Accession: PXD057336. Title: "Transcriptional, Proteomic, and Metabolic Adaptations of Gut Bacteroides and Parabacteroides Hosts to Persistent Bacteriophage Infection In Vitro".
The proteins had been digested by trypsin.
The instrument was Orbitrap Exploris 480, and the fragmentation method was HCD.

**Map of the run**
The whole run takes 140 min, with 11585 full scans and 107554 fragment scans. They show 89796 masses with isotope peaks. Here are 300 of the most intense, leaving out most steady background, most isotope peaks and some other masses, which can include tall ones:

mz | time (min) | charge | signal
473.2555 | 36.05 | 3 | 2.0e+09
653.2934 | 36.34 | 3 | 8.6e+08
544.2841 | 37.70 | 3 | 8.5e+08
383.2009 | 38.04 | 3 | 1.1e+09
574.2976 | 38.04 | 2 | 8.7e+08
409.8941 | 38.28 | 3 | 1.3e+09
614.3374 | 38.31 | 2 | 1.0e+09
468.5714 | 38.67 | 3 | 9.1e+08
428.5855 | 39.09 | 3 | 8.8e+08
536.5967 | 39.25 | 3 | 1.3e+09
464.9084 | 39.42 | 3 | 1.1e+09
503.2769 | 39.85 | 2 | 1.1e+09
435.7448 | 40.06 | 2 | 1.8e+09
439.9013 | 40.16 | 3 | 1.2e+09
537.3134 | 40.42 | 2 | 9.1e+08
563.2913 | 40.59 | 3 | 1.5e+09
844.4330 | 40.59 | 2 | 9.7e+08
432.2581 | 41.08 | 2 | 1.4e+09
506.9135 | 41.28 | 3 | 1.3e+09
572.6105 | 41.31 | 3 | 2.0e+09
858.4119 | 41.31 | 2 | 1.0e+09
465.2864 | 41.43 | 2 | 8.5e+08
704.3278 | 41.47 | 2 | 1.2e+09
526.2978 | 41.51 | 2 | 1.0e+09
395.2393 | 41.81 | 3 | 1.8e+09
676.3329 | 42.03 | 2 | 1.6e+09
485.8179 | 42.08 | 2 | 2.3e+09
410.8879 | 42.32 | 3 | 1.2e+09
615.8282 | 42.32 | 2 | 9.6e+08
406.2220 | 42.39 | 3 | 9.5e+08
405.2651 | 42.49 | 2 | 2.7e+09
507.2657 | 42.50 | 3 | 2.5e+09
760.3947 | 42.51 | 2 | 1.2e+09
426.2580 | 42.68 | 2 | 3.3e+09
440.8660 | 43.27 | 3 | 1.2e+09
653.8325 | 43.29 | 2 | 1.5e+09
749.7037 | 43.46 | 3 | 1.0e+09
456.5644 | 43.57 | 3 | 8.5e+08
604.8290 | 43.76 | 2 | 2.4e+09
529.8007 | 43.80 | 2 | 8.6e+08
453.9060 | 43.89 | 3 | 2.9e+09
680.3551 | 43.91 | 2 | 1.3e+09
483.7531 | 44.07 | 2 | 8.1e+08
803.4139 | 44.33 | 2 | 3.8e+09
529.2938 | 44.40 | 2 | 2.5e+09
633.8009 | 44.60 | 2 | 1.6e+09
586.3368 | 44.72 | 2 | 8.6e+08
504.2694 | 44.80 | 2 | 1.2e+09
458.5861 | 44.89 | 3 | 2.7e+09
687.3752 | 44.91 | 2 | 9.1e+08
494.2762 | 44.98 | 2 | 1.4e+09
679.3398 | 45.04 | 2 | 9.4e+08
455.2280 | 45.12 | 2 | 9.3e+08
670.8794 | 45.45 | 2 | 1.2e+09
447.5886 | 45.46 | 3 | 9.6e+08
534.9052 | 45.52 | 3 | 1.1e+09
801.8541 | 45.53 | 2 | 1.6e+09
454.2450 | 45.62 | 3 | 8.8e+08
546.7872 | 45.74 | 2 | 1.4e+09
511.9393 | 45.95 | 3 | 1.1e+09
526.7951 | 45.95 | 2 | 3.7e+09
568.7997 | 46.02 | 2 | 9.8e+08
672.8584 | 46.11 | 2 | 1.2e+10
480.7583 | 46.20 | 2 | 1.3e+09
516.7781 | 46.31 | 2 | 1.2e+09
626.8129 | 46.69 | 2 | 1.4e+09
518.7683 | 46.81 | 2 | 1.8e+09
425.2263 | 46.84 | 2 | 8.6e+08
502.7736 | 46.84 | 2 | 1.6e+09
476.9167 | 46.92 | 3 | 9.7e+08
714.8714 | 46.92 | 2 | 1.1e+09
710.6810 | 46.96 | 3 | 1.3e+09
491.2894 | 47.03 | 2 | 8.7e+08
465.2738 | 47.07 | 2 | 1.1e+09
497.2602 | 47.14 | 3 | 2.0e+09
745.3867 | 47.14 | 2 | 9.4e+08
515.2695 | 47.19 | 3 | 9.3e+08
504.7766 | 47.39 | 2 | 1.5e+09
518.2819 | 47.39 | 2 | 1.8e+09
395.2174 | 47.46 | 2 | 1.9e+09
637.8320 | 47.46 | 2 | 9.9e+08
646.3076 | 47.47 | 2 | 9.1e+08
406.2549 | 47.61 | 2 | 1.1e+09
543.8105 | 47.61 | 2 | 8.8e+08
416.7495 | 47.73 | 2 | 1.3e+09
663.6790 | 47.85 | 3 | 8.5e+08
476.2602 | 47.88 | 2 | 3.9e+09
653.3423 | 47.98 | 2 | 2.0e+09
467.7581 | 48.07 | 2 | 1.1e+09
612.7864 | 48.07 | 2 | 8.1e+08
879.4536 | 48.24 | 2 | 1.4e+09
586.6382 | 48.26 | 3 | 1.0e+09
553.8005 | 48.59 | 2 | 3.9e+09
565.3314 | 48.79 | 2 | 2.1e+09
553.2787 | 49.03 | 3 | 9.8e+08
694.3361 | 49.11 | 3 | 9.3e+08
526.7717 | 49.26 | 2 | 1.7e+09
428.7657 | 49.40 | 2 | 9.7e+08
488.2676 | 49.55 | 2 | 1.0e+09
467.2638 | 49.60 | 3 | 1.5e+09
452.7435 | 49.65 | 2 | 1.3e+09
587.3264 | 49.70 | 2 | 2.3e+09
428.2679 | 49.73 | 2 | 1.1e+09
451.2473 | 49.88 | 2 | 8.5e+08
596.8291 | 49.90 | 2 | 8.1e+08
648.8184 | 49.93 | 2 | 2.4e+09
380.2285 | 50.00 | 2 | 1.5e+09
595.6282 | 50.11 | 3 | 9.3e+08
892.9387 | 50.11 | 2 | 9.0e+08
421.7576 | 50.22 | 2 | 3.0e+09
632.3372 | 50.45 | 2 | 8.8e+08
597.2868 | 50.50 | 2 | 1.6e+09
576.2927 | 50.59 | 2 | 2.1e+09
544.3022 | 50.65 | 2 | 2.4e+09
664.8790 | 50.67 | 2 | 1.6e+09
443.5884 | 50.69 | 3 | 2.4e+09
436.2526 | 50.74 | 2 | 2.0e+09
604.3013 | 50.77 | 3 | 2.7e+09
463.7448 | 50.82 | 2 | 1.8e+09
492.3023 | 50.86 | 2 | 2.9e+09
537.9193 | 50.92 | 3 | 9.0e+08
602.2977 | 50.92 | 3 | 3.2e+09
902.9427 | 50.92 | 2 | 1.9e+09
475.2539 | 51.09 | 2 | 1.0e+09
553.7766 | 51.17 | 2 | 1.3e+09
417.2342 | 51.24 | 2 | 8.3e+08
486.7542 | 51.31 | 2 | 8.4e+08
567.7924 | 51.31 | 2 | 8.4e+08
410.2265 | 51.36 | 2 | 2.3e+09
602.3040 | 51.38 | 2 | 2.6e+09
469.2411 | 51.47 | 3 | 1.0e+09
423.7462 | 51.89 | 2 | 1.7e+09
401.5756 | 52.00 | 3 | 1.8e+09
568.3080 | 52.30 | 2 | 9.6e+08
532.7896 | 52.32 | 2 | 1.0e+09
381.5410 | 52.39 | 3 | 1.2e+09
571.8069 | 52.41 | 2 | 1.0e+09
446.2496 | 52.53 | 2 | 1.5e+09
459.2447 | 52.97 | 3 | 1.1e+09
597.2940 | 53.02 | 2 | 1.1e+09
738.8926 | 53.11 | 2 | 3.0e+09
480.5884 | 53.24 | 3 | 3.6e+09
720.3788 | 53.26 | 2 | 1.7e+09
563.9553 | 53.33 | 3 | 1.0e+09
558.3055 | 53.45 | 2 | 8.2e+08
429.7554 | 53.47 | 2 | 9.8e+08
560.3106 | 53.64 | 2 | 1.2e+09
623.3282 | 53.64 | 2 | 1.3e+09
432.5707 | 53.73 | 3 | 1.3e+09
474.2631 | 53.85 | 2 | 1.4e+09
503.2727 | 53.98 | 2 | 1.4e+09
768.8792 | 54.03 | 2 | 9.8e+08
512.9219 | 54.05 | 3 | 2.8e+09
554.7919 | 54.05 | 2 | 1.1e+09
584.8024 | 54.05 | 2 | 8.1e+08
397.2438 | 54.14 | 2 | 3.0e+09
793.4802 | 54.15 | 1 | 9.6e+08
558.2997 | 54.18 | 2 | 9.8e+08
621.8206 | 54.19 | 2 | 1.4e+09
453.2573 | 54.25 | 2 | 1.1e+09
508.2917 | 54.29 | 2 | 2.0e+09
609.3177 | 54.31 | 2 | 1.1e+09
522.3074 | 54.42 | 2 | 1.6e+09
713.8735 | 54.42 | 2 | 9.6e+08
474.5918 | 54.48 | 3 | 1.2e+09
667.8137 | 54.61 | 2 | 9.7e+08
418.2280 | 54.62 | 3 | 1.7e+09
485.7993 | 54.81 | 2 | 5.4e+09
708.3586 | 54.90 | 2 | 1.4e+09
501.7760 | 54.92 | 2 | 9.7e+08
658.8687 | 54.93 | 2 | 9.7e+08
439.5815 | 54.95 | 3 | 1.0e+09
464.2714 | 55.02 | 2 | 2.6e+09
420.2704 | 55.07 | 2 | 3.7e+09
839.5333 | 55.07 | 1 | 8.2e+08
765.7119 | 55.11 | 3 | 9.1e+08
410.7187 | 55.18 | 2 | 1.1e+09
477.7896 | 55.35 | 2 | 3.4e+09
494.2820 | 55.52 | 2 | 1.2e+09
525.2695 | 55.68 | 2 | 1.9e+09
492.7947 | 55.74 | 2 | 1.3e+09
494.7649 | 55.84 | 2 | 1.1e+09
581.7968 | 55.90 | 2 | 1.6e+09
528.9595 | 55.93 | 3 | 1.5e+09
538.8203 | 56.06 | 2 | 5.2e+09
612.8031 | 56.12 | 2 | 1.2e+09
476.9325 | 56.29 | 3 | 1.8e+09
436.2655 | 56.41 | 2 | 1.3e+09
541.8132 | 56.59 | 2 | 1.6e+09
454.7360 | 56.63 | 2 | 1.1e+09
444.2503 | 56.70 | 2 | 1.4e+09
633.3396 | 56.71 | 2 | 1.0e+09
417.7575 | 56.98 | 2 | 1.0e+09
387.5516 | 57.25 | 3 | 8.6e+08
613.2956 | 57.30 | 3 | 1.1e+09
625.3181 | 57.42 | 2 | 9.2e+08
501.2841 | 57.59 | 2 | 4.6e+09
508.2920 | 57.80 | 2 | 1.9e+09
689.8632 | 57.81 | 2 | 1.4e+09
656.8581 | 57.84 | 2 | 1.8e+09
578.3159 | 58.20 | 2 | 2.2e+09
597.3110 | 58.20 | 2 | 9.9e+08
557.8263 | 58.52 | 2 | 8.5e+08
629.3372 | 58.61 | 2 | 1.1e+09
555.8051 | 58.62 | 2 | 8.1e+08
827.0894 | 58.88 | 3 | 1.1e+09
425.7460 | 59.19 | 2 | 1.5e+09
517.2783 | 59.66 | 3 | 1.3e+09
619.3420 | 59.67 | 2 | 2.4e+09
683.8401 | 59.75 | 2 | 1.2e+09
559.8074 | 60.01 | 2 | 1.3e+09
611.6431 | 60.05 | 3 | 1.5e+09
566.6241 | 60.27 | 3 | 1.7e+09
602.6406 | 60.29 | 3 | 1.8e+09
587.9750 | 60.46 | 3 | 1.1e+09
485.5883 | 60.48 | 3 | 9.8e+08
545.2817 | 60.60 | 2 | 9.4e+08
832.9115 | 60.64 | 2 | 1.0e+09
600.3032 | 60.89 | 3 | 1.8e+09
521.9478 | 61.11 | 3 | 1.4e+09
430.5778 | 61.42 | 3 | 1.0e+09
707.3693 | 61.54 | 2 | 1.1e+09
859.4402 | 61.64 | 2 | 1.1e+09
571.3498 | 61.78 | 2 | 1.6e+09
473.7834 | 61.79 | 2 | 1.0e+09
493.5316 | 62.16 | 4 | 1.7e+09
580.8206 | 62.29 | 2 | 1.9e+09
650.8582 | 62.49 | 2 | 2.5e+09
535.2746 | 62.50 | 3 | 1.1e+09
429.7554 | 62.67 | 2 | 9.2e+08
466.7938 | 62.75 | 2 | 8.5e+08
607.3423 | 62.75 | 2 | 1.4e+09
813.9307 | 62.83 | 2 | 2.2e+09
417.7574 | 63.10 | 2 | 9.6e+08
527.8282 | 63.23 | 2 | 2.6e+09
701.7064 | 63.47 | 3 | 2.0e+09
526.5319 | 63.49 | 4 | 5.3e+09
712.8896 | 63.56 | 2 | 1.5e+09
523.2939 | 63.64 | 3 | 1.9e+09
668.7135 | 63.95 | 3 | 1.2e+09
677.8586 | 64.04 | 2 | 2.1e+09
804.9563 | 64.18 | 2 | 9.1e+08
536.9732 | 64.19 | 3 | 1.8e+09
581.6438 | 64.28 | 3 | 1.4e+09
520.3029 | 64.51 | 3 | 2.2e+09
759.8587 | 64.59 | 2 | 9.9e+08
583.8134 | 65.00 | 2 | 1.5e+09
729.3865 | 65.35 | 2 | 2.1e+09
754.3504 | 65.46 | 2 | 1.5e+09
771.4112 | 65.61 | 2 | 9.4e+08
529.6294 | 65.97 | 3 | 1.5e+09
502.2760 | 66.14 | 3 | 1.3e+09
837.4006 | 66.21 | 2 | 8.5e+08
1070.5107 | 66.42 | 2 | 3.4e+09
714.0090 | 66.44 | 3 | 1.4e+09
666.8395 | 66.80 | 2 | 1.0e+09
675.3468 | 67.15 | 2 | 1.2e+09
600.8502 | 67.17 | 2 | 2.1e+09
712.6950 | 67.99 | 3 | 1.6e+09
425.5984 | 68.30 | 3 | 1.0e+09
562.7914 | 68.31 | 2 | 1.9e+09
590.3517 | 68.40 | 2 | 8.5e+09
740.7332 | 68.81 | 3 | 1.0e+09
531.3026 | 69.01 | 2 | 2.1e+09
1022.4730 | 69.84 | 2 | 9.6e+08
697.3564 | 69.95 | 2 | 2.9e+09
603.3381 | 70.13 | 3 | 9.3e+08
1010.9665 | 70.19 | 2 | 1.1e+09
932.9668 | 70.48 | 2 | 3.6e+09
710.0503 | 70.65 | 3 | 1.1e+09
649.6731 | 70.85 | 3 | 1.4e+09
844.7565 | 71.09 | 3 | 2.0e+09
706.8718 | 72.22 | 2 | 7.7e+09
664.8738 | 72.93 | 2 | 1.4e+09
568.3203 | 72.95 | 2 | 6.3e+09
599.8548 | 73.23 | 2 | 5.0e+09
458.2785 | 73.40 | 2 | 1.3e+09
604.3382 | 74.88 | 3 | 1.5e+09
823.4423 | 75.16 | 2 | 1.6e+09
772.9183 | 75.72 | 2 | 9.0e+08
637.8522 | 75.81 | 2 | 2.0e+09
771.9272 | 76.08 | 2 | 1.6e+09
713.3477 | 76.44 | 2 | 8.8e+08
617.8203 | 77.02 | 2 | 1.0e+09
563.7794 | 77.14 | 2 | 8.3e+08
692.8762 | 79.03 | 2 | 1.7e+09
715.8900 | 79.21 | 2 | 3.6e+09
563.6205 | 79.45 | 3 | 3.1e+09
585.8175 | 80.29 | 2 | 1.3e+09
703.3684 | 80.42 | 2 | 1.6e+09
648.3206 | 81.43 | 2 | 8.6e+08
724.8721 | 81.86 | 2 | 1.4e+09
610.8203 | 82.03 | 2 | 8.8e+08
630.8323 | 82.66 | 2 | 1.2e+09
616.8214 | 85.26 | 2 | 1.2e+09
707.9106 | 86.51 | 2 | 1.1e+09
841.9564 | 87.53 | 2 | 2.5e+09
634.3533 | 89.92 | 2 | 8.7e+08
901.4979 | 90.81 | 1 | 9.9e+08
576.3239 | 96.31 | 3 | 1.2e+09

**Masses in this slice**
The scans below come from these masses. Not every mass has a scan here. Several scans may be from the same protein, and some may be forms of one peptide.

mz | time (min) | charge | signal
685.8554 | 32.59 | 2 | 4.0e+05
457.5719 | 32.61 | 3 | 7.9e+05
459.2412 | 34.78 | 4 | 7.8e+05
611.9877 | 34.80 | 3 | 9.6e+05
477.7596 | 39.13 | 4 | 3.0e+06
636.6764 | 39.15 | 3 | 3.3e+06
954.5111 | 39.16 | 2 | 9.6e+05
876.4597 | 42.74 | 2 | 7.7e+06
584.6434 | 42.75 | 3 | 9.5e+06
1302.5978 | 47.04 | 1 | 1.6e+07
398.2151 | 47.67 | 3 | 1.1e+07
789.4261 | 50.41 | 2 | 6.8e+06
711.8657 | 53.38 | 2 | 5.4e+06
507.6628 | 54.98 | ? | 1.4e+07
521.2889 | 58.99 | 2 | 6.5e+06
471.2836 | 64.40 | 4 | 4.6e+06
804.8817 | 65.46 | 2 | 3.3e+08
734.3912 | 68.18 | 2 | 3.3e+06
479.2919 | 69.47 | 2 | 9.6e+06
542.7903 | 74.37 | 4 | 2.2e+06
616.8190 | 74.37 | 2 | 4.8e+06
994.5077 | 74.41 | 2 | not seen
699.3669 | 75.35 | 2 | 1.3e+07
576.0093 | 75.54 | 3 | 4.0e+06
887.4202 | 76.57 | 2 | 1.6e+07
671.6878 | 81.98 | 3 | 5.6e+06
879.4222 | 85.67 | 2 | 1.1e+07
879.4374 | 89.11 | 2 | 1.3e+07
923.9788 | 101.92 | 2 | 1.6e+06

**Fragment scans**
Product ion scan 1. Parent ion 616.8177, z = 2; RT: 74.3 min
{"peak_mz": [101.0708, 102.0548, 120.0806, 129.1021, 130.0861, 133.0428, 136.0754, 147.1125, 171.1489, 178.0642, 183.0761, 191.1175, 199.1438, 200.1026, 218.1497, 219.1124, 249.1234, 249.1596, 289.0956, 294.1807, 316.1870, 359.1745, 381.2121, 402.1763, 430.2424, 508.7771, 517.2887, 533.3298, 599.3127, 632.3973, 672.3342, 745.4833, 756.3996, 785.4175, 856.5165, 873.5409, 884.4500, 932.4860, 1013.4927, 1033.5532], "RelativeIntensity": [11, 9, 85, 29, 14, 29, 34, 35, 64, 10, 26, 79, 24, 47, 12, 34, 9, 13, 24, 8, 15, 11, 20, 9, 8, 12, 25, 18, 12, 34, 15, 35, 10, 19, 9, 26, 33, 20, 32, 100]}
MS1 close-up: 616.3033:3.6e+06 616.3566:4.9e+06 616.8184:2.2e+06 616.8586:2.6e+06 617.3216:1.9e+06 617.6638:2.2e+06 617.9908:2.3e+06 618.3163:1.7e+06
Top candidate: AQTFLNTYFK
Conf.: secure, 99%
Peak identities: imm(F) = 120.0806 | b2+ = 200.1026 | y1+ = 147.1125 | imm(Y) = 136.0754 | y1-H2O+ = 129.1021 | b2-NH3+ = 183.0761 | y7+ = 932.4860 | y6+ = 785.4175 | y5+ = 672.3342 | y1-NH3+ = 130.0861 | imm(Q) = 101.0708 | y2+ = 294.1807
Probable second peptide in the scan: VVC[Carbamidomethyl]QIVSSLVK (2+), giving b2+ = 199.1438 | b3+ = 359.1745 | y5+ = 533.3298 | y6+ = 632.3973 | y7+ = 745.4833 | y8+ = 873.5409

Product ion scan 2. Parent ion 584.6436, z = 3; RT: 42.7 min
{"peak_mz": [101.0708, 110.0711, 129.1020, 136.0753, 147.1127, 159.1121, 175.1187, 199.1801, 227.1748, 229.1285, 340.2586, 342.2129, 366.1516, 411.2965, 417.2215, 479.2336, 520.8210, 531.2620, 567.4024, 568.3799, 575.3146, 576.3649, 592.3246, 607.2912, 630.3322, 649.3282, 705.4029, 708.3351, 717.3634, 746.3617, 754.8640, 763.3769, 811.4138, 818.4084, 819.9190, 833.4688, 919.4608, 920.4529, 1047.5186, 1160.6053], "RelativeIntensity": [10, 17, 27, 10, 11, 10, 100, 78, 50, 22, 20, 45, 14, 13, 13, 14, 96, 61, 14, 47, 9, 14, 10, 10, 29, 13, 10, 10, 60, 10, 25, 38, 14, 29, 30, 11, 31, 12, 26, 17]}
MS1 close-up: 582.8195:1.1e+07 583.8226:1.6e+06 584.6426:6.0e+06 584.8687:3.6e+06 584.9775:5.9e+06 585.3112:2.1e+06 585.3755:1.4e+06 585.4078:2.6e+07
Top candidate: LLNNHLQTTSVNQNR
Conf.: secure, 99%
Peak identities: y1+ = 175.1187 | a2+ = 199.1801 | y4+ = 531.2620 | y6+ = 717.3634 | b2+ = 227.1748 | y13++ = 763.3769 | y8+ = 919.4608 | y14++ = 819.9190 | y5+ = 630.3322 | y7+ = 818.4084 | y9+ = 1047.5186 | y13-NH3++ = 754.8640 | imm(H) = 110.0711 | y10+ = 1160.6053 | y14-NH3++ = 811.4138 | int(LNNH) = 479.2336 | int(NNH) = 366.1516 | y3+ = 417.2215 | y11++ = 649.3282 | b7+ = 833.4688 | b5+ = 592.3246 | imm(Q) = 101.0708 | b6+ = 705.4029

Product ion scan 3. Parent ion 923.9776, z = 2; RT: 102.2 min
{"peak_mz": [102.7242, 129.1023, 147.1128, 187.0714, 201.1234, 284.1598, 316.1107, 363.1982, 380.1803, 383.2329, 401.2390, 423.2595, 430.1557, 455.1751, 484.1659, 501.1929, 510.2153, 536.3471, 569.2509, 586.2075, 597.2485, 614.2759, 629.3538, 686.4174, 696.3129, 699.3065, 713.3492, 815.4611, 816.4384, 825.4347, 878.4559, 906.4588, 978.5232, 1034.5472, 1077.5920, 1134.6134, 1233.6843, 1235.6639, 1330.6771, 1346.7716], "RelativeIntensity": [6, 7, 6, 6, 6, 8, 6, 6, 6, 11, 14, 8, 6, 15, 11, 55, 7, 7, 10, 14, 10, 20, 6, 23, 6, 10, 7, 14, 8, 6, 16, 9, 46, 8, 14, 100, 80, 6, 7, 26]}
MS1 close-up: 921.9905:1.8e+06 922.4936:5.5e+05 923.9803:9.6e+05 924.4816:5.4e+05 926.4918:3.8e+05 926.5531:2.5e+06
Top candidate: DAENAIVGVYEPLLSTR
Conf.: secure, 99%
Peak identities: y10+ = 1134.6134 | y11+ = 1233.6843 | b5+ = 501.1929 | y8+ = 978.5232 | y12+ = 1346.7716 | y6+ = 686.4174 | b6+ = 614.2759 | y7+ = 815.4611 | y9+ = 1077.5920 | b5-NH3+ = 484.1659 | b6-NH3+ = 597.2485 | b7+ = 713.3492 | b3+ = 316.1107 | b2+ = 187.0714 | y3+ = 363.1982 | b7-NH3+ = 696.3129 | b4+ = 430.1557 | int(LS) = 201.1234

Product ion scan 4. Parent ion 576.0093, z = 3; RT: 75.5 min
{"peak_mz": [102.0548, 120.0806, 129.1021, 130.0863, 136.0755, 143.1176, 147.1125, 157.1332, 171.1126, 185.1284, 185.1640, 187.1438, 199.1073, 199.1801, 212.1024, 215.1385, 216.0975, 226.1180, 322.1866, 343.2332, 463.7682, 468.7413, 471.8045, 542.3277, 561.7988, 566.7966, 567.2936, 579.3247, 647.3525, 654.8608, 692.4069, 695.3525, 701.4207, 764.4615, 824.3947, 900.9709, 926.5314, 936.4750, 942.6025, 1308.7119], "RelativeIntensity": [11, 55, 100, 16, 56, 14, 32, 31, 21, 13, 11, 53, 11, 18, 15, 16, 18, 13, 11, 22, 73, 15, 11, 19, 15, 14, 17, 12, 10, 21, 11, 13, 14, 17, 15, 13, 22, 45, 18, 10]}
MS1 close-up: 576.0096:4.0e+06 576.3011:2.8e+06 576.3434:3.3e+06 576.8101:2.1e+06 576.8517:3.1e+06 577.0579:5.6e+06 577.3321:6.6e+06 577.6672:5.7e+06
Top candidate: TPTQEVKPYLLLPVK
Conf.: probable, 90%
Peak identities: y1-H2O+ = 129.1021 | imm(Y) = 136.0755 | y1+ = 147.1125 | y3+ = 343.2332 | a2+ = 171.1126 | y14+++ = 542.3277 | y8+ = 942.6025 | y13++ = 764.4615 | y1-NH3+ = 130.0863 | b2+ = 199.1073 | imm(E) = 102.0548 | y8++ = 471.8045

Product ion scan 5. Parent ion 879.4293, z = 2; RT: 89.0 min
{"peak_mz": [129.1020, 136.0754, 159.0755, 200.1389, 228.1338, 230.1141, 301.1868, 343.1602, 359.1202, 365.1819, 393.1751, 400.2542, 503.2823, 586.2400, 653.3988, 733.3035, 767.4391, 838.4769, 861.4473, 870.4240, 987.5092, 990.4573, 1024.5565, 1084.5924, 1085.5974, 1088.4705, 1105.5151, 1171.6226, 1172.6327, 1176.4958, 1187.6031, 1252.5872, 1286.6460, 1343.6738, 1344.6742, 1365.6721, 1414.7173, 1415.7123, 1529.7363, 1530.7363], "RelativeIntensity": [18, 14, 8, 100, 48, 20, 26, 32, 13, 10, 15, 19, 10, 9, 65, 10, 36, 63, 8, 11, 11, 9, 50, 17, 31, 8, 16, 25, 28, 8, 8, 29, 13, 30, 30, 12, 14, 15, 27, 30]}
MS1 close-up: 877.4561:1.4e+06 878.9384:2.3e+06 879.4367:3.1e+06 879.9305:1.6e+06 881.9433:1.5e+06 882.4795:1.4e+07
Top candidate: TGAYIFDEQMVLNEK
Conf.: probable, 90%
Peak identities: y10+ = 1252.5872 | b3+ = 230.1141 | y1-H2O+ = 129.1020 | y9+ = 1105.5151 | b4+ = 393.1751 | imm(Y) = 136.0754 | y11+ = 1365.6721 | p-H2O++ = 870.4240 | a4+ = 365.1819 | y4+ = 503.2823 | b2+ = 159.0755 | y7+ = 861.4473
Probable second peptide in the scan: NIDAGDFWANPGVVGPK (2+), giving b2+ = 228.1338 | y3+ = 301.1868 | b3+ = 343.1602 | y4+ = 400.2542 | y7+ = 653.3988 | y8+ = 767.4391 | y9+ = 838.4769 | y10+ = 1024.5565 | y11+ = 1171.6226 | y12+ = 1286.6460 | y13+ = 1343.6738 | y14+ = 1414.7173 | y15+ = 1529.7363

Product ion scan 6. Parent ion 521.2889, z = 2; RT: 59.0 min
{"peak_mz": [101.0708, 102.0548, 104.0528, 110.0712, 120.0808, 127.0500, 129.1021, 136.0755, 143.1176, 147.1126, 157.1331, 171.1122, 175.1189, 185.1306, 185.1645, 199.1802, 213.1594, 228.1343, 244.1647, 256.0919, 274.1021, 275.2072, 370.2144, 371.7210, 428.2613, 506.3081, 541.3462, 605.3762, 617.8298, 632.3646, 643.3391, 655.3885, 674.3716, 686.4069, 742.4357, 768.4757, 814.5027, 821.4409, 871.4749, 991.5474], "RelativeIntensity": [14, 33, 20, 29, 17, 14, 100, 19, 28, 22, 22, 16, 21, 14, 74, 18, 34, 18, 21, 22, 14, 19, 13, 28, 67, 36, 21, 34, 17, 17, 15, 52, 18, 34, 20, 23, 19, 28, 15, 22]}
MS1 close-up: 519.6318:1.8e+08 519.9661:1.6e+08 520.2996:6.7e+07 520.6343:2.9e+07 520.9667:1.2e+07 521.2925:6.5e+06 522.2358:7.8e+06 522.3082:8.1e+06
Top candidate: GSELNLPVGR
Conf.: secure, 99%
Peak identities: y4+ = 428.2613 | y6+ = 655.3885 | imm(E) = 102.0548 | y7+ = 768.4757 | b3-H2O+ = 256.0919 | y1+ = 175.1189 | y5+ = 541.3462 | b3+ = 274.1021 | b2-H2O+ = 127.0500

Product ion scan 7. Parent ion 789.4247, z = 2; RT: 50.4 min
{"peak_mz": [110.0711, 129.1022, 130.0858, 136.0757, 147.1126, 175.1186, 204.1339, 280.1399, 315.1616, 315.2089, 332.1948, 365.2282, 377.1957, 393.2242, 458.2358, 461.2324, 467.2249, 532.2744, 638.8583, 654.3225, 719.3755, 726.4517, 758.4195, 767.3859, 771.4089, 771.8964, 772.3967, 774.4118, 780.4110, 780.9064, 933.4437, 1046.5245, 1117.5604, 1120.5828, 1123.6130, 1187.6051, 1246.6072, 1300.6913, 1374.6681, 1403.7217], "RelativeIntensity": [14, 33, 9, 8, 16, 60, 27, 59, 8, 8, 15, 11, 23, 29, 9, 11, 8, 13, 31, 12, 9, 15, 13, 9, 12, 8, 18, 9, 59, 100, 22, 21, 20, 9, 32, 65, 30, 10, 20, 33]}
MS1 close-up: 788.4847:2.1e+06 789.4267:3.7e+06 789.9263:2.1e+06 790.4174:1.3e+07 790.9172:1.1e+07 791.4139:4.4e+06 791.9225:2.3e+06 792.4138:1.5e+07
Top candidate: no peptide assigned
Some peaks fit a peptide that may have been co-isolated: TRAEQAFELAEQGK (2+), giving y1+ = 147.1126 | y2+ = 204.1339 | y3+ = 332.1948 | b4+ = 458.2358 | y4+ = 461.2324 | y5+ = 532.2744 | b8+ = 933.4437 | b9+ = 1046.5245 | b10+ = 1117.5604 | b11+ = 1246.6072 | b12+ = 1374.6681

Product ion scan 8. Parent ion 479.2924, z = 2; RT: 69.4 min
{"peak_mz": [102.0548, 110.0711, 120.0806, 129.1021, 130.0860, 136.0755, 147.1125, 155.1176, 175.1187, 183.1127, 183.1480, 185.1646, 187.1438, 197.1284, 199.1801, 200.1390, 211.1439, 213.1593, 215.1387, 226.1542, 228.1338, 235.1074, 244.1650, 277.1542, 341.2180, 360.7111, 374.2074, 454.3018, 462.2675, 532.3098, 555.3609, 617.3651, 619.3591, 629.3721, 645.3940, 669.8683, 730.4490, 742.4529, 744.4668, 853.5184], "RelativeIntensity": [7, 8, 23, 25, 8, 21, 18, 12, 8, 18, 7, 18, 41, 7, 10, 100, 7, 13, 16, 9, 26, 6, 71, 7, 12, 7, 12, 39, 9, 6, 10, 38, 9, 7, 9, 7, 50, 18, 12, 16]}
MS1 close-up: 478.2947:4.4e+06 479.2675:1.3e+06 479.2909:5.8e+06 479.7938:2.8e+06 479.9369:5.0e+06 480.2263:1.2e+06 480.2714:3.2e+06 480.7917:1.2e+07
Top candidate: NLLYPLPK
Conf.: secure, 99%
Peak identities: a2+ = 200.1390 | y2+ = 244.1650 | y6+ = 730.4490 | y4+ = 454.3018 | y5+ = 617.3651 | b2+ = 228.1338 | y1-H2O+ = 129.1021 | imm(Y) = 136.0755 | y1+ = 147.1125 | int(LYP) = 374.2074 | b3+ = 341.2180 | y2-H2O+ = 226.1542 | y1-NH3+ = 130.0860 | int(PL-CO) = 183.1480 | int(PL) = 211.1439 | int(LY) = 277.1542

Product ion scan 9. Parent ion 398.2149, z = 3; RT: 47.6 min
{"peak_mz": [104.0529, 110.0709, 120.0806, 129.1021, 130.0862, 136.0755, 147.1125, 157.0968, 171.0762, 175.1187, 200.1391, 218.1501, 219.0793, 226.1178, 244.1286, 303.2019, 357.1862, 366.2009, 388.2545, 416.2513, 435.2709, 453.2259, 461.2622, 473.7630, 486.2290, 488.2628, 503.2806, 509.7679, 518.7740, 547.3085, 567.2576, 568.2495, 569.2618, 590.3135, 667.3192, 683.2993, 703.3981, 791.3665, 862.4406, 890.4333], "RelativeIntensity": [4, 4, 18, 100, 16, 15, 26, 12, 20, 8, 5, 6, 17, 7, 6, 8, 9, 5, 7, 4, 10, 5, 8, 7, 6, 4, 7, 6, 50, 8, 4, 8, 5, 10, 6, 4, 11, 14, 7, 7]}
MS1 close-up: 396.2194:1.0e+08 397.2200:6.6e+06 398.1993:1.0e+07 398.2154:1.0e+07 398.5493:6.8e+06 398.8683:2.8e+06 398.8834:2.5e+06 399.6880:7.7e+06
Top candidate: GVDRVDTFGVK
Conf.: probable, 90%
Peak identities: a2+ = 129.1021 | y9++ = 518.7740 | y1+ = 147.1125 | imm(F) = 120.0806 | y1-NH3+ = 130.0862 | b2+ = 157.0968 | y8++ = 461.2622 | y3+ = 303.2019 | b8+ = 890.4333 | a8+ = 862.4406 | int(DRVD) = 486.2290 | y9-H2O++ = 509.7679 | a3+ = 244.1286

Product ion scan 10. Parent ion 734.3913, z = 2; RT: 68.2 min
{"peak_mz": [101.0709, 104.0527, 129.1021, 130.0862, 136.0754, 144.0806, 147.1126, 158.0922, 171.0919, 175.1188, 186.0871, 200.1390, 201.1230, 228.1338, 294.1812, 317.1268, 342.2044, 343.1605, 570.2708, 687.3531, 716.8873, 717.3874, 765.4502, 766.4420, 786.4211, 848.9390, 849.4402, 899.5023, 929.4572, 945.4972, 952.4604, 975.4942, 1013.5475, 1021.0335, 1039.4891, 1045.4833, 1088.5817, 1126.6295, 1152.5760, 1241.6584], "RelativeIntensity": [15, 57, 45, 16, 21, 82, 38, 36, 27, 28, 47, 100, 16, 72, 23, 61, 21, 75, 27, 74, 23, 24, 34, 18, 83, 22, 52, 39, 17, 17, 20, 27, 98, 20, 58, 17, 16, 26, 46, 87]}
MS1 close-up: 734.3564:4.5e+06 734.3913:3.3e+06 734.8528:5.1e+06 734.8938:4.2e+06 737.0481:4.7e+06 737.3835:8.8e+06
Top candidate: AKTRYAM[Oxidation]NQQLK
Conf.: favoured, 70%
Lower-ranked matches: something unlisted - outside chance, 30%
Peak identities: b2+ = 200.1390 | imm(M) = 104.0527 | y1-H2O+ = 129.1021 | y1+ = 147.1126 | imm(Y) = 136.0754 | b8+ = 952.4604 | y1-NH3+ = 130.0862 | imm(Q) = 101.0709
Probable second peptide in the scan: NIDLNLVNAQQAR (2+), giving y1+ = 175.1188 | b2+ = 228.1338 | b3+ = 343.1605 | y6+ = 687.3531 | y7+ = 786.4211 | y8+ = 899.5023 | y9+ = 1013.5475 | y10+ = 1126.6295 | y11+ = 1241.6584

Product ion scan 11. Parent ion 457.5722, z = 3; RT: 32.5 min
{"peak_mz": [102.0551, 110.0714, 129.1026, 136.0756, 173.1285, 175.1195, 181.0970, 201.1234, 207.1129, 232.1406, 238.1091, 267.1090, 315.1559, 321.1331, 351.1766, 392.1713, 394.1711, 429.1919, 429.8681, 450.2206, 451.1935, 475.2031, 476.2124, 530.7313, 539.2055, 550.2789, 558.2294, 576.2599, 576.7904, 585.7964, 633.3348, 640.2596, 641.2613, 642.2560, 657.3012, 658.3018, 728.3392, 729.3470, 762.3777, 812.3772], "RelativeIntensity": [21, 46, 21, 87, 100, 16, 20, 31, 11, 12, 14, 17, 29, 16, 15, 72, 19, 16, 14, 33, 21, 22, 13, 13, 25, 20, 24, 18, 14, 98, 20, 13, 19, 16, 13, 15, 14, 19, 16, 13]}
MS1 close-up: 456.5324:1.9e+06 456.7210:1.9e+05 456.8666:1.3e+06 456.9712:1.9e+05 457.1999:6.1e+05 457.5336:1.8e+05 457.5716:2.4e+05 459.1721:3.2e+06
Top candidate: TVASLHEGSKEGR
Conf.: secure, 99%
Peak identities: a2+ = 173.1285 | y11++ = 585.7964 | imm(H) = 110.0714 | y8++ = 450.2206 | b2+ = 201.1234 | imm(E) = 102.0551 | y3++ = 181.0970 | y6+ = 633.3348 | y10++ = 550.2789 | int(HE) = 267.1090 | y7+ = 762.3777 | y1+ = 175.1195 | y11-H2O++ = 576.7904 | y2+ = 232.1406
Probable second peptide in the scan: YQHEVATM[Oxidation]GC[Carbamidomethyl]R (3+), giving y3+ = 392.1713 | b3+ = 429.1919 | y4+ = 539.2055 | b4+ = 558.2294 | y5+ = 640.2596 | b5+ = 657.3012 | b6+ = 728.3392

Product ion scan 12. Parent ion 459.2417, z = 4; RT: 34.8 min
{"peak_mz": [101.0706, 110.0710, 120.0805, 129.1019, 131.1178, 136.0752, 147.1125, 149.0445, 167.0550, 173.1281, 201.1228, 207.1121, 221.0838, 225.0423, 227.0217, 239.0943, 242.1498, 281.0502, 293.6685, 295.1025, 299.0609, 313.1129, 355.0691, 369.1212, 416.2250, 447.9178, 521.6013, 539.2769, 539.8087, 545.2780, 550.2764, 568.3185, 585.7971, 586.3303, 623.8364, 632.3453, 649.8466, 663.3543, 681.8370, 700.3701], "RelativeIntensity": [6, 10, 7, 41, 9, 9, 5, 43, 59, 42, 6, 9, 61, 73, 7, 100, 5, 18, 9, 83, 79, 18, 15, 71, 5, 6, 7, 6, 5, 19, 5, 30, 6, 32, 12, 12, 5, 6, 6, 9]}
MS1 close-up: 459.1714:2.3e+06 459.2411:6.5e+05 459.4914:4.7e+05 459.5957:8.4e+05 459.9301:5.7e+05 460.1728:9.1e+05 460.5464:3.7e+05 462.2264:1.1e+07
Top candidate: TVASLHEGSKEGRAYTK
Conf.: probable, 90%
Peak identities: a2+ = 173.1281 | y1-H2O+ = 129.1019 | y15+++ = 545.2780 | imm(H) = 110.0710 | imm(Y) = 136.0752 | y14+++ = 521.6013 | y12++ = 681.8370 | b2+ = 201.1228 | y1+ = 147.1125

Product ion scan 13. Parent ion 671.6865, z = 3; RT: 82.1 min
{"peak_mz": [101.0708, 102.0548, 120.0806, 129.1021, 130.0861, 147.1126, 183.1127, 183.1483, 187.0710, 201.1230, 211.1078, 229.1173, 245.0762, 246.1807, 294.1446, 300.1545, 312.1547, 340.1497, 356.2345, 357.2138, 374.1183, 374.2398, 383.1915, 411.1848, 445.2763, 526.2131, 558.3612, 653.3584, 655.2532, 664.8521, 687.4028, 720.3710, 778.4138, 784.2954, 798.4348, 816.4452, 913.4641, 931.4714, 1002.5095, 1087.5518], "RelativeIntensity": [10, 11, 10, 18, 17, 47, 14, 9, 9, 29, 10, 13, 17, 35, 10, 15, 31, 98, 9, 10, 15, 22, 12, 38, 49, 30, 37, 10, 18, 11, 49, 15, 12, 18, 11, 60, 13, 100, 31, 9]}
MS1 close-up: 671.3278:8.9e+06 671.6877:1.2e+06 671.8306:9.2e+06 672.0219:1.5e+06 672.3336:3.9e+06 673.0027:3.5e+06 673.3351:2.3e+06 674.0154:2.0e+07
Top candidate: EVEVVQGAINTLHDNFVK at M+1
Conf.: probable, 90%
Peak identities: b3-H2O+ = 340.1497 | y1+ = 147.1126 | y2+ = 246.1807 | a2+ = 201.1230 | y1-H2O+ = 129.1021 | y1-NH3+ = 130.0861 | y13-NH3++ = 720.3710 | b2+ = 229.1173 | y14++ = 778.4138 | a1+ = 102.0548 | y12++ = 664.8521 | b2-H2O+ = 211.1078 | imm(F) = 120.0806 | imm(Q) = 101.0708 | y9+ = 1087.5518

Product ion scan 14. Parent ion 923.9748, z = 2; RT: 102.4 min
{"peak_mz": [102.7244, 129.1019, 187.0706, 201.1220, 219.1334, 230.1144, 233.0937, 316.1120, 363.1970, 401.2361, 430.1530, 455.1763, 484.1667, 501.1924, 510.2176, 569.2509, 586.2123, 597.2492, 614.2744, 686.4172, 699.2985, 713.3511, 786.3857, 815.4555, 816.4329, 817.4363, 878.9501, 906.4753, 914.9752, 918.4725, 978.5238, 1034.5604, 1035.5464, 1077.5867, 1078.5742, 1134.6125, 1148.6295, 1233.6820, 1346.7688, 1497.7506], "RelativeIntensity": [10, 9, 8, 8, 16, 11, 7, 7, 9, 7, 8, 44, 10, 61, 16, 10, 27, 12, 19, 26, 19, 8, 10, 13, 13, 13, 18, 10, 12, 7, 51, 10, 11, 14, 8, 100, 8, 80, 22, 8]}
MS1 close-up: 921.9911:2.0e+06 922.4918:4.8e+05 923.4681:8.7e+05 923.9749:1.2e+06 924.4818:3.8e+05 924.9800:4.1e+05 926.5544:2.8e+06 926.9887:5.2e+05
Same precursor as scan 3 and at about the same time. The peaks in common include scan 3's y3+, y6+, y7+, y8+, y9+, y10+, y11+ and y12+.
Top candidate: DAENAIVGVYEPLLSTR
Conf.: probable, 90%
Peak identities: y10+ = 1134.6125 | y11+ = 1233.6820 | b5+ = 501.1924 | y8+ = 978.5238 | y6+ = 686.4172 | y12+ = 1346.7688 | b6+ = 614.2744 | y9+ = 1077.5867 | y7+ = 815.4555 | p-H2O++ = 914.9752 | b6-NH3+ = 597.2492 | b5-NH3+ = 484.1667 | y3+ = 363.1970 | b4+ = 430.1530 | int(LS) = 201.1220 | b7+ = 713.3511 | b2+ = 187.0706 | b3+ = 316.1120

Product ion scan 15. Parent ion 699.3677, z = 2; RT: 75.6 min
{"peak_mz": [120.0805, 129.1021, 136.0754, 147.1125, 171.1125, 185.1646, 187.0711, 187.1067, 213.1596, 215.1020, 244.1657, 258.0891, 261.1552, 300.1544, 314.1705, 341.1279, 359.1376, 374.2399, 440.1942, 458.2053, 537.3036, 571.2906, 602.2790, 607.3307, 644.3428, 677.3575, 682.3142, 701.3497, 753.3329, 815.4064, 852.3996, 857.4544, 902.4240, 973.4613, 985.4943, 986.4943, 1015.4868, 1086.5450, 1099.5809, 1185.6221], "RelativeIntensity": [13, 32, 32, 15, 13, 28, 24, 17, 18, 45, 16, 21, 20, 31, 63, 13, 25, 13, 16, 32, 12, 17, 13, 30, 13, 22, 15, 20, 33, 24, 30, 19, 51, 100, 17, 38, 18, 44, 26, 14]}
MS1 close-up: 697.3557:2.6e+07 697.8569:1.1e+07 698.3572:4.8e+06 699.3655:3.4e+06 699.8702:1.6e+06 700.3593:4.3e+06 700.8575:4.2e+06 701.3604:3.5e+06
Top candidate: VAESIFVDYINK
Conf.: probable, 85%
Lower-ranked matches: something unlisted - outside chance, 15%
Peak identities: imm(Y) = 136.0754 | y1-H2O+ = 129.1021 | b3+ = 300.1544 | y2+ = 261.1552 | y1+ = 147.1125 | y3+ = 374.2399 | imm(F) = 120.0805 | b2+ = 171.1125 | y4+ = 537.3036

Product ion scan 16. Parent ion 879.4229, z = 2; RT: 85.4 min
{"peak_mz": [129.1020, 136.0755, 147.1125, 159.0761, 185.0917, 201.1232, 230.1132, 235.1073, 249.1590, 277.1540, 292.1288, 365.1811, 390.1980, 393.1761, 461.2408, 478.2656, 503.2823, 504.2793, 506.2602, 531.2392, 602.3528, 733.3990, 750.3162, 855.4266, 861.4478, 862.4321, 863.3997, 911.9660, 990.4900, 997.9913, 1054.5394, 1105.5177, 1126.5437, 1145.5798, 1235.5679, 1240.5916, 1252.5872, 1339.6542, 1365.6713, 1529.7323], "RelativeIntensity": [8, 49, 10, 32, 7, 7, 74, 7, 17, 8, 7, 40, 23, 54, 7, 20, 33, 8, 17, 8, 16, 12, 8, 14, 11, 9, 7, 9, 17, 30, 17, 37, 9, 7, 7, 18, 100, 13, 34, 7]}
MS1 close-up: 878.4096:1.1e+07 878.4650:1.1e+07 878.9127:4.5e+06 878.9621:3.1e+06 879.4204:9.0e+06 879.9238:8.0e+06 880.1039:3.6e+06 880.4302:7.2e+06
Same precursor as scan 5, but 4 min earlier. Recurring here: that scan's b2+, b3+, b4+, y4+, y7+, y9+, y10+ and y11+.
Top candidate: TGAYIFDEQMVLNEK
Conf.: secure, 99%
Peak identities: y10+ = 1252.5872 | b3+ = 230.1132 | b4+ = 393.1761 | imm(Y) = 136.0755 | a4+ = 365.1811 | y9+ = 1105.5177 | y11+ = 1365.6713 | y4+ = 503.2823 | b2+ = 159.0761 | y3+ = 390.1980 | a5+ = 478.2656 | y8+ = 990.4900 | int(YI-CO) = 249.1590 | b5+ = 506.2602 | y5+ = 602.3528 | y7+ = 861.4478 | y1+ = 147.1125 | y1-H2O+ = 129.1020 | int(YI) = 277.1540 | y10-NH3+ = 1235.5679 | int(GAY) = 292.1288 | int(AY) = 235.1073
Probable second peptide in the scan: LSDSQLGDLGEALVNSTYSQKQER (3+), giving b2+ = 201.1232 | b5+ = 531.2392 | y9+ = 1126.5437 | y10+ = 1240.5916 | y11+ = 1339.6542

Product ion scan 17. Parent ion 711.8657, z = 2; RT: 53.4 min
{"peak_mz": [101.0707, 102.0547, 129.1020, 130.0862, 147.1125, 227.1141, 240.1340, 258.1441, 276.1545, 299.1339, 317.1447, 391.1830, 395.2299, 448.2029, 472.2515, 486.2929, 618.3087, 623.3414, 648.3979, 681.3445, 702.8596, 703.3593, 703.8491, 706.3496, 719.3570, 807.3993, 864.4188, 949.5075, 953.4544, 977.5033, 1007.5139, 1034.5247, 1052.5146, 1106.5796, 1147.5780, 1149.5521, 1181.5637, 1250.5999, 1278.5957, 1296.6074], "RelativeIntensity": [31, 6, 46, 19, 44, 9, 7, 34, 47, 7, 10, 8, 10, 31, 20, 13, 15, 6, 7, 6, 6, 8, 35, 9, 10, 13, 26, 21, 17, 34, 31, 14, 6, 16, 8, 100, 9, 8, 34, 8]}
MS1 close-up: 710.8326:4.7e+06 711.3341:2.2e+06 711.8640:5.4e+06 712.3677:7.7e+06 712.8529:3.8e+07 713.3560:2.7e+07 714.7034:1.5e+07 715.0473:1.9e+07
Top candidate: TSQVGNNVEVFTK
Conf.: probable, 90%
Peak identities: y1-H2O+ = 129.1020 | y1+ = 147.1125 | y9+ = 1007.5139 | imm(Q) = 101.0707 | y1-NH3+ = 130.0862 | y10+ = 1106.5796 | b3+ = 317.1447 | y3+ = 395.2299 | p-H2O++ isotope = 703.3593 | b3-H2O+ = 299.1339 | imm(E) = 102.0547 | p-H2O++ = 702.8596 | y5+ = 623.3414

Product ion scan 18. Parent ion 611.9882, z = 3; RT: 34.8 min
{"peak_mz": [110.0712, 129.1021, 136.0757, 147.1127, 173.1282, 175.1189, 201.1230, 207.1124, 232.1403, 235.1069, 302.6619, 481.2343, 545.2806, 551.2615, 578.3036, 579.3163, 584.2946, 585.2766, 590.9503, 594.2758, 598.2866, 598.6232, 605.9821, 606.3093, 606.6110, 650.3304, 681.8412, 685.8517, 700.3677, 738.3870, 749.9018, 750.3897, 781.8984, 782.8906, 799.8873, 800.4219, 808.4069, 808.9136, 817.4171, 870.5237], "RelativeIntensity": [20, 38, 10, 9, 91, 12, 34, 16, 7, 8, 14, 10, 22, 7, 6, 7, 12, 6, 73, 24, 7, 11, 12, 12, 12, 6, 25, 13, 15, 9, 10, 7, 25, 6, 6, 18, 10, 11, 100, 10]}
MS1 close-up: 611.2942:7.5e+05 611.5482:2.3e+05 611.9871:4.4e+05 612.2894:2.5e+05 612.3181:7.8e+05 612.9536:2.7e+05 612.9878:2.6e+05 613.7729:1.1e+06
Same neutral mass as scan 12, in a different charge state and at about the same time. Recurring here: scan 12's b2+, y1+, y12++ and y15+++.
Top candidate: TVASLHEGSKEGRAYTK
Conf.: probable, 90%
Peak identities: y15++ = 817.4171 | a2+ = 173.1282 | y1-H2O+ = 129.1021 | b2+ = 201.1230 | y12++ = 681.8412 | y14++ = 781.8984 | y15+++ = 545.2806 | imm(H) = 110.0712 | int(AY-CO) = 207.1124 | p-H2O+++ = 605.9821 | p-NH3+++ = 606.3093 | y15-H2O++ isotope = 808.9136 | imm(Y) = 136.0757 | y15-H2O++ = 808.4069 | y1+ = 147.1127 | int(AY) = 235.1069 | y16+++ = 578.3036

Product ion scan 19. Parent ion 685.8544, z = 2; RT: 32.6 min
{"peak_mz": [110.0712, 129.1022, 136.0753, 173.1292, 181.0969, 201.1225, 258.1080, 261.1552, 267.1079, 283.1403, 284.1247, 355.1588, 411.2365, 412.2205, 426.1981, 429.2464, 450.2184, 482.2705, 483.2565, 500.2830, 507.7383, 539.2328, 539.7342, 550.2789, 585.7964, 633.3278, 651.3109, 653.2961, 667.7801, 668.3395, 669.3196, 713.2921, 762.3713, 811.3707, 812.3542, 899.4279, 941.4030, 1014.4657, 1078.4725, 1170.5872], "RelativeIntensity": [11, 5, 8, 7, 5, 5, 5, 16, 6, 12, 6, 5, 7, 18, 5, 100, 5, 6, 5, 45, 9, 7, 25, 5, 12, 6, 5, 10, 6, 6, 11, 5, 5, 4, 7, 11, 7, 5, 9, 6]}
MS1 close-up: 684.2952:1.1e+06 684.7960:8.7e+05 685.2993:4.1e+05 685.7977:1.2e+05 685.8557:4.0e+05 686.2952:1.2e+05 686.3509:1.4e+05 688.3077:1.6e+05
Same neutral mass as scan 11, in a different charge state and at about the same time. Recurring here: that scan's b2+, y6+, y7+, y8++, y10++ and y11++.
Top candidate: TVASLHEGSKEGR
Conf.: probable, 90%
Peak identities: y11++ = 585.7964 | imm(H) = 110.0712 | y8+ = 899.4279 | a2+ = 173.1292 | y11+ = 1170.5872 | y6+ = 633.3278 | y8++ = 450.2184 | b2+ = 201.1225 | y10++ = 550.2789 | y7+ = 762.3713

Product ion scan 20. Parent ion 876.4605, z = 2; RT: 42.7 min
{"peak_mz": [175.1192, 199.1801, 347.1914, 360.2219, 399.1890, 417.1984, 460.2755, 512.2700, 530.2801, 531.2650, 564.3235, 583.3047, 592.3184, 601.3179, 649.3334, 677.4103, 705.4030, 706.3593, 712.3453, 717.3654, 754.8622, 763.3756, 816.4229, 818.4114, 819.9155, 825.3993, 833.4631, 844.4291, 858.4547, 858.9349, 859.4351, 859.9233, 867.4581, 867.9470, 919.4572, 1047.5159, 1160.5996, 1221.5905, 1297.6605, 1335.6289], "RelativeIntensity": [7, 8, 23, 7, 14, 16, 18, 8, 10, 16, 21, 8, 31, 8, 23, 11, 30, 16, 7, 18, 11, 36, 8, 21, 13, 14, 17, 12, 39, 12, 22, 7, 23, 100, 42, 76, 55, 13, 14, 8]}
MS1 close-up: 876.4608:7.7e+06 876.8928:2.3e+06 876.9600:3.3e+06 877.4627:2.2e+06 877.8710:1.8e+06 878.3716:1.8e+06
The same neutral mass as scan 2, in a different charge state and at about the same time. Recurring here: scan 2's y6+, y7+, y8+, y9+, y10+, y11++, y13++ and y14++.
Top candidate: LLNNHLQTTSVNQNR
Conf.: secure, 99%
Peak identities: p-NH3++ = 867.9470 | y9+ = 1047.5159 | y10+ = 1160.5996 | y8+ = 919.4572 | y13++ = 763.3756 | b5+ = 592.3184 | b6+ = 705.4030 | p-H2O++ = 867.4581 | y11++ = 649.3334 | a5+ = 564.3235 | y7+ = 818.4114 | y6+ = 717.3654 | b7+ = 833.4631 | y12++ = 706.3593 | y4+ = 531.2650 | y11+ = 1297.6605 | y14++ = 819.9155 | a6+ = 677.4103 | y13-NH3++ = 754.8622 | a2+ = 199.1801 | y1+ = 175.1192

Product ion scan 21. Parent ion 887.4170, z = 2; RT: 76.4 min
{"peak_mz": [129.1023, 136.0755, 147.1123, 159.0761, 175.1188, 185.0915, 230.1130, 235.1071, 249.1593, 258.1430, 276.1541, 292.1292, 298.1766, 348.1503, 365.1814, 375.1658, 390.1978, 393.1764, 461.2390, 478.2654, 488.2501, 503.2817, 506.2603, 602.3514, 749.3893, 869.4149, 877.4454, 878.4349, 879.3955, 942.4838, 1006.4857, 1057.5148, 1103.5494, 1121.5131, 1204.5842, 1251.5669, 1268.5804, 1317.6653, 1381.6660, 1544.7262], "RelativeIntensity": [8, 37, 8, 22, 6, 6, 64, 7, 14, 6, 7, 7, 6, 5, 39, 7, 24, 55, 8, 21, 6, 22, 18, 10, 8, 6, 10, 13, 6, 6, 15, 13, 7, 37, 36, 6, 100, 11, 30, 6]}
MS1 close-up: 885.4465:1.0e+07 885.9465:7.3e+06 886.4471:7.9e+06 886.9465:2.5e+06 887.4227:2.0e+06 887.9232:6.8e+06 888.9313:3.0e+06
Relative to scan 5, this peptide measures about 15.98 Da heavier. The peaks in common include that scan's b2+, b3+, b4+ and y4+. Moved by the same mass: scan 5's y9+ to 1121.5131, y10+ to 1268.5804, y11+ to 1381.6660.
Top candidate: TGAYIFDEQM[Oxidation]VLNEK
Conf.: secure, 99%
Peak identities: y10+ = 1268.5804 | b3+ = 230.1130 | b4+ = 393.1764 | a4+ = 365.1814 | y9+ = 1121.5131 | imm(Y) = 136.0755 | y10-CH4SO+ = 1204.5842 | y11+ = 1381.6660 | y3+ = 390.1978 | y4+ = 503.2817 | b2+ = 159.0761 | a5+ = 478.2654 | b5+ = 506.2603 | y8+ = 1006.4857 | y9-CH4SO+ = 1057.5148 | y11-CH4SO+ = 1317.6653 | y7+ = 877.4454 | y5+ = 602.3514 | y6+ = 749.3893 | y1+ = 147.1123 | y1-H2O+ = 129.1023 | y2+ = 276.1541 | int(GAY) = 292.1292 | int(AY) = 235.1071 | b4-H2O+ = 375.1658 | y12+ = 1544.7262 | b5-H2O+ = 488.2501 | b8-H2O+ = 879.3955 | y2-H2O+ = 258.1430 | y8-CH4SO+ = 942.4838

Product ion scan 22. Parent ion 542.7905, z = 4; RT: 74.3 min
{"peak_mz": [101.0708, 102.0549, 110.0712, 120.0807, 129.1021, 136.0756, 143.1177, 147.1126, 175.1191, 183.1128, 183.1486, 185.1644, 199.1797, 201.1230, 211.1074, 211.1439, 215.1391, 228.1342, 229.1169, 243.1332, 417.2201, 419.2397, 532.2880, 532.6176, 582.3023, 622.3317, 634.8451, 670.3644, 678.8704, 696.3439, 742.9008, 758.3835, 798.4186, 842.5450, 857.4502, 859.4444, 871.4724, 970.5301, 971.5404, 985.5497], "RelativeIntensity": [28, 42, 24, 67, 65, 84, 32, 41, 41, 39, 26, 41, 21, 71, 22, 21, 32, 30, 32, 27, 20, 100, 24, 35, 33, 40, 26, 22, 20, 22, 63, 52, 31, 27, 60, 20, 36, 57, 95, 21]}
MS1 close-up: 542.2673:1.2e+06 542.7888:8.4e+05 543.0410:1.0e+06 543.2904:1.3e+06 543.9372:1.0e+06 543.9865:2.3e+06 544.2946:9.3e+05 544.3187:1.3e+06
Top candidate: EVEVVQGAINTLHDNFVKR
Conf.: probable, 90%
Peak identities: a2+ = 201.1230 | imm(F) = 120.0807 | y13++ = 742.9008 | y17++ = 970.5301 | a1+ = 102.0549 | y1+ = 175.1191 | y10++ = 622.3317 | b2+ = 229.1169 | y14-NH3++ = 798.4186 | imm(Q) = 101.0708 | imm(H) = 110.0712 | y11-NH3++ = 670.3644 | b2-H2O+ = 211.1074 | y11++ = 678.8704

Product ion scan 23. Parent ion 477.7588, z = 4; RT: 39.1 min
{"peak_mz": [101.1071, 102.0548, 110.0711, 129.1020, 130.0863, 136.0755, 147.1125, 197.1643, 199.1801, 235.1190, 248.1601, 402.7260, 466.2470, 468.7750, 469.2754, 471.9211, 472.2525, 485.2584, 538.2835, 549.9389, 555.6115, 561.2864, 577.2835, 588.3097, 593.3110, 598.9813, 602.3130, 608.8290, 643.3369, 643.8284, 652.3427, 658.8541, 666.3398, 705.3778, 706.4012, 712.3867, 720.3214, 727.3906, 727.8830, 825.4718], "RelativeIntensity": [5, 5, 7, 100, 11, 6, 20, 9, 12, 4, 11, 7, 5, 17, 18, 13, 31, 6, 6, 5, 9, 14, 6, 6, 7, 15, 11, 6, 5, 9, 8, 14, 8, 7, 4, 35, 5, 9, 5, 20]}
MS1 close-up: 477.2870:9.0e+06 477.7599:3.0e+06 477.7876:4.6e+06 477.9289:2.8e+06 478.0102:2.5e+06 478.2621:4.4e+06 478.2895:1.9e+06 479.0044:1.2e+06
Top candidate: LLNNHLQTTSVNQNRR
Conf.: probable, 90%
Peak identities: y15+++ = 598.9813 | y14+++ = 561.2864 | y11++ = 658.8541 | a2+ = 199.1801 | y10++ = 602.3130 | y12++ = 727.3906 | y10-H2O++ = 593.3110 | imm(H) = 110.0711 | y9++ = 538.2835 | y12+++ = 485.2584

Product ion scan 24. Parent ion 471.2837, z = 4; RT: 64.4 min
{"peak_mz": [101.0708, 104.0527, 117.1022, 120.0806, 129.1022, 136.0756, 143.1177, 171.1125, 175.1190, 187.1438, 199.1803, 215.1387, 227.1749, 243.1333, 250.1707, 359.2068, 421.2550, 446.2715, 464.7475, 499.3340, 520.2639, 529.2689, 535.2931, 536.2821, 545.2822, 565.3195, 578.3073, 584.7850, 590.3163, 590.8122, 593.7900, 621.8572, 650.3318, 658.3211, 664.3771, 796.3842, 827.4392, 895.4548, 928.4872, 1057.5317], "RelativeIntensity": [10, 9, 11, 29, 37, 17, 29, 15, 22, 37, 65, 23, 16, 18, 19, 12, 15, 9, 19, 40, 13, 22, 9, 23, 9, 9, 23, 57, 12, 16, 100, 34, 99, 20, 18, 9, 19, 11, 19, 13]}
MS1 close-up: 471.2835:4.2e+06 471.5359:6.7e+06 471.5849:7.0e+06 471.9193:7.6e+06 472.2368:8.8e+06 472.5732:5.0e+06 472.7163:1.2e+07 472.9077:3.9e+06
Top candidate: TPTQEVKPYLLLPVKR
Conf.: uncertain, 60%
Lower-ranked matches: something unlisted - uncertain, 40%
Peak identities: y4+ = 499.3340 | y1+ = 175.1190 | y4++ = 250.1707 | imm(Y) = 136.0756 | a2+ = 171.1125 | imm(Q) = 101.0708
Probable second peptide in the scan: LLEETYKDFVR (3+), giving b2+ = 227.1749 | y3+ = 421.2550 | y4+ = 536.2821 | y5+ = 664.3771 | y6+ = 827.4392 | y7+ = 928.4872 | y8+ = 1057.5317

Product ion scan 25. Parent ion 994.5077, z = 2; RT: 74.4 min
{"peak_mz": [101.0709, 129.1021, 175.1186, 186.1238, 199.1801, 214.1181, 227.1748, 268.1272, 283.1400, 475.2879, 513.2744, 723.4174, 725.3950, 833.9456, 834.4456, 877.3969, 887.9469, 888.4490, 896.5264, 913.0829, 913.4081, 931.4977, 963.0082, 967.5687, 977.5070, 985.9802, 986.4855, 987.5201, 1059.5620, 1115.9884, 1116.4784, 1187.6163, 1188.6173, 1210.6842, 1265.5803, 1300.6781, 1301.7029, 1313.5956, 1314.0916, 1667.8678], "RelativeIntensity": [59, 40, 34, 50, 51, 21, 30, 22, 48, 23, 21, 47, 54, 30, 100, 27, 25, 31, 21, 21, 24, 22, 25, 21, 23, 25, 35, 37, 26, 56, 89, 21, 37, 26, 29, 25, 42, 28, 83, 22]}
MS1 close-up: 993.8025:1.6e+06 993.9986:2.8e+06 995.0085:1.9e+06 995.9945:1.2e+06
Top candidate: unassigned

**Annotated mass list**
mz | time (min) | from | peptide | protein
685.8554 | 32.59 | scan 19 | TVASLHEGSKEGR | DUF4295 domain-containing protein (A0A3E4L0Q4)
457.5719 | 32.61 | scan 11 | TVASLHEGSKEGR | DUF4295 domain-containing protein (A0A3E4L0Q4)
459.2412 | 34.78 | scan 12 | TVASLHEGSKEGRAYTK | DUF4295 domain-containing protein (A0A3E4L0Q4)
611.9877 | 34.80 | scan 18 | TVASLHEGSKEGRAYTK | DUF4295 domain-containing protein (A0A3E4L0Q4)
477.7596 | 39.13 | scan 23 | LLNNHLQTTSVNQNRR | Endonuclease/Exonuclease/phosphatase family protein (A0A6N2SPG9)
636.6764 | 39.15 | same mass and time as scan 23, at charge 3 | LLNNHLQTTSVNQNRR | Endonuclease/Exonuclease/phosphatase family protein (A0A6N2SPG9)
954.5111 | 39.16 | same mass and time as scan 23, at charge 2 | LLNNHLQTTSVNQNRR | Endonuclease/Exonuclease/phosphatase family protein (A0A6N2SPG9)
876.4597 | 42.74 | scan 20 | LLNNHLQTTSVNQNR | Endonuclease/Exonuclease/phosphatase family protein (A0A6N2SPG9)
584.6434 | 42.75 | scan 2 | LLNNHLQTTSVNQNR | Endonuclease/Exonuclease/phosphatase family protein (A0A6N2SPG9)
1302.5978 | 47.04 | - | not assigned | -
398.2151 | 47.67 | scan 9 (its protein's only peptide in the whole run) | GVDRVDTFGVK | 1,4-dihydroxy-2-naphthoate octaprenyltransferase (A0A6N2WDW6) (rests on one peptide)
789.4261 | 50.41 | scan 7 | not assigned | -
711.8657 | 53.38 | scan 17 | TSQVGNNVEVFTK | RagB/SusD family nutrient uptake outer membrane protein (A0A3E4KX53)
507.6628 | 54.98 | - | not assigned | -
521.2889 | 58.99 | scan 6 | GSELNLPVGR | RagB/SusD family nutrient uptake outer membrane protein (A0A3E4KX53)
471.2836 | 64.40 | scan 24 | TPTQEVKPYLLLPVKR (uncertain) | Transmembrane protein (A0A6N2WIV7), if the peptide is right
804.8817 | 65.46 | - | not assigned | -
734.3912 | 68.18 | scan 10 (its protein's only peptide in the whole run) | AKTRYAM[Oxidation]NQQLK (uncertain) | chitinase (A0A415M6T5), if the peptide is right (rests on one peptide)
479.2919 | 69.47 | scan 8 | NLLYPLPK | RagB/SusD family nutrient uptake outer membrane protein (A0A3E4KX53)
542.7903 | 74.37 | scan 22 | EVEVVQGAINTLHDNFVKR | Endonuclease/Exonuclease/phosphatase family protein (A0A6N2SPG9)
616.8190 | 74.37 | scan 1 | AQTFLNTYFK | Putative beta-lactamase-inhibitor-like PepSY-like domain-containing protein (A0A6N2W7C8)
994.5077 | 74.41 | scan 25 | not assigned | -
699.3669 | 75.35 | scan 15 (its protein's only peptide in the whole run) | VAESIFVDYINK | FAD-dependent oxidoreductase (A0A415I1E4) (rests on one peptide)
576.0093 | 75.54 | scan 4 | TPTQEVKPYLLLPVK | Transmembrane protein (A0A6N2WIV7)
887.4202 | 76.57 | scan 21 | TGAYIFDEQM[Oxidation]VLNEK | DUF4295 domain-containing protein (A0A3E4L0Q4)
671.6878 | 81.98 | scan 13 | EVEVVQGAINTLHDNFVK at M+1 | Endonuclease/Exonuclease/phosphatase family protein (A0A6N2SPG9)
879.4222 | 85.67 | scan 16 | TGAYIFDEQMVLNEK | DUF4295 domain-containing protein (A0A3E4L0Q4)
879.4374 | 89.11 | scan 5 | TGAYIFDEQMVLNEK | DUF4295 domain-containing protein (A0A3E4L0Q4)
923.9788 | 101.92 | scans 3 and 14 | DAENAIVGVYEPLLSTR | RagB/SusD family nutrient uptake outer membrane protein (A0A3E4KX53)

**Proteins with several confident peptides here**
- Scans 2, 13, 20, 22 and 23: 4 peptides of Endonuclease/Exonuclease/phosphatase family protein (BILFYP9_01169, A0A6N2SPG9, Bacteroides intestinalis). These scans cover residues 222-237 and 252-270 of its 370 residues.
- Scans 3, 6, 8, 14 and 17: 4 peptides of RagB/SusD family nutrient uptake outer membrane protein (DWX27_13665, A0A3E4KX53, Bacteroides intestinalis). These scans cover residues 43-59, 197-206, 248-260 and 559-566 of its 582 residues.
- Scans 5, 11, 12, 16, 18, 19 and 21: 3 peptides of DUF4295 domain-containing protein (DW712_12800, A0A3E4L0Q4, Bacteroides intestinalis). These scans cover residues 5-21 and 31-45 of its 52 residues.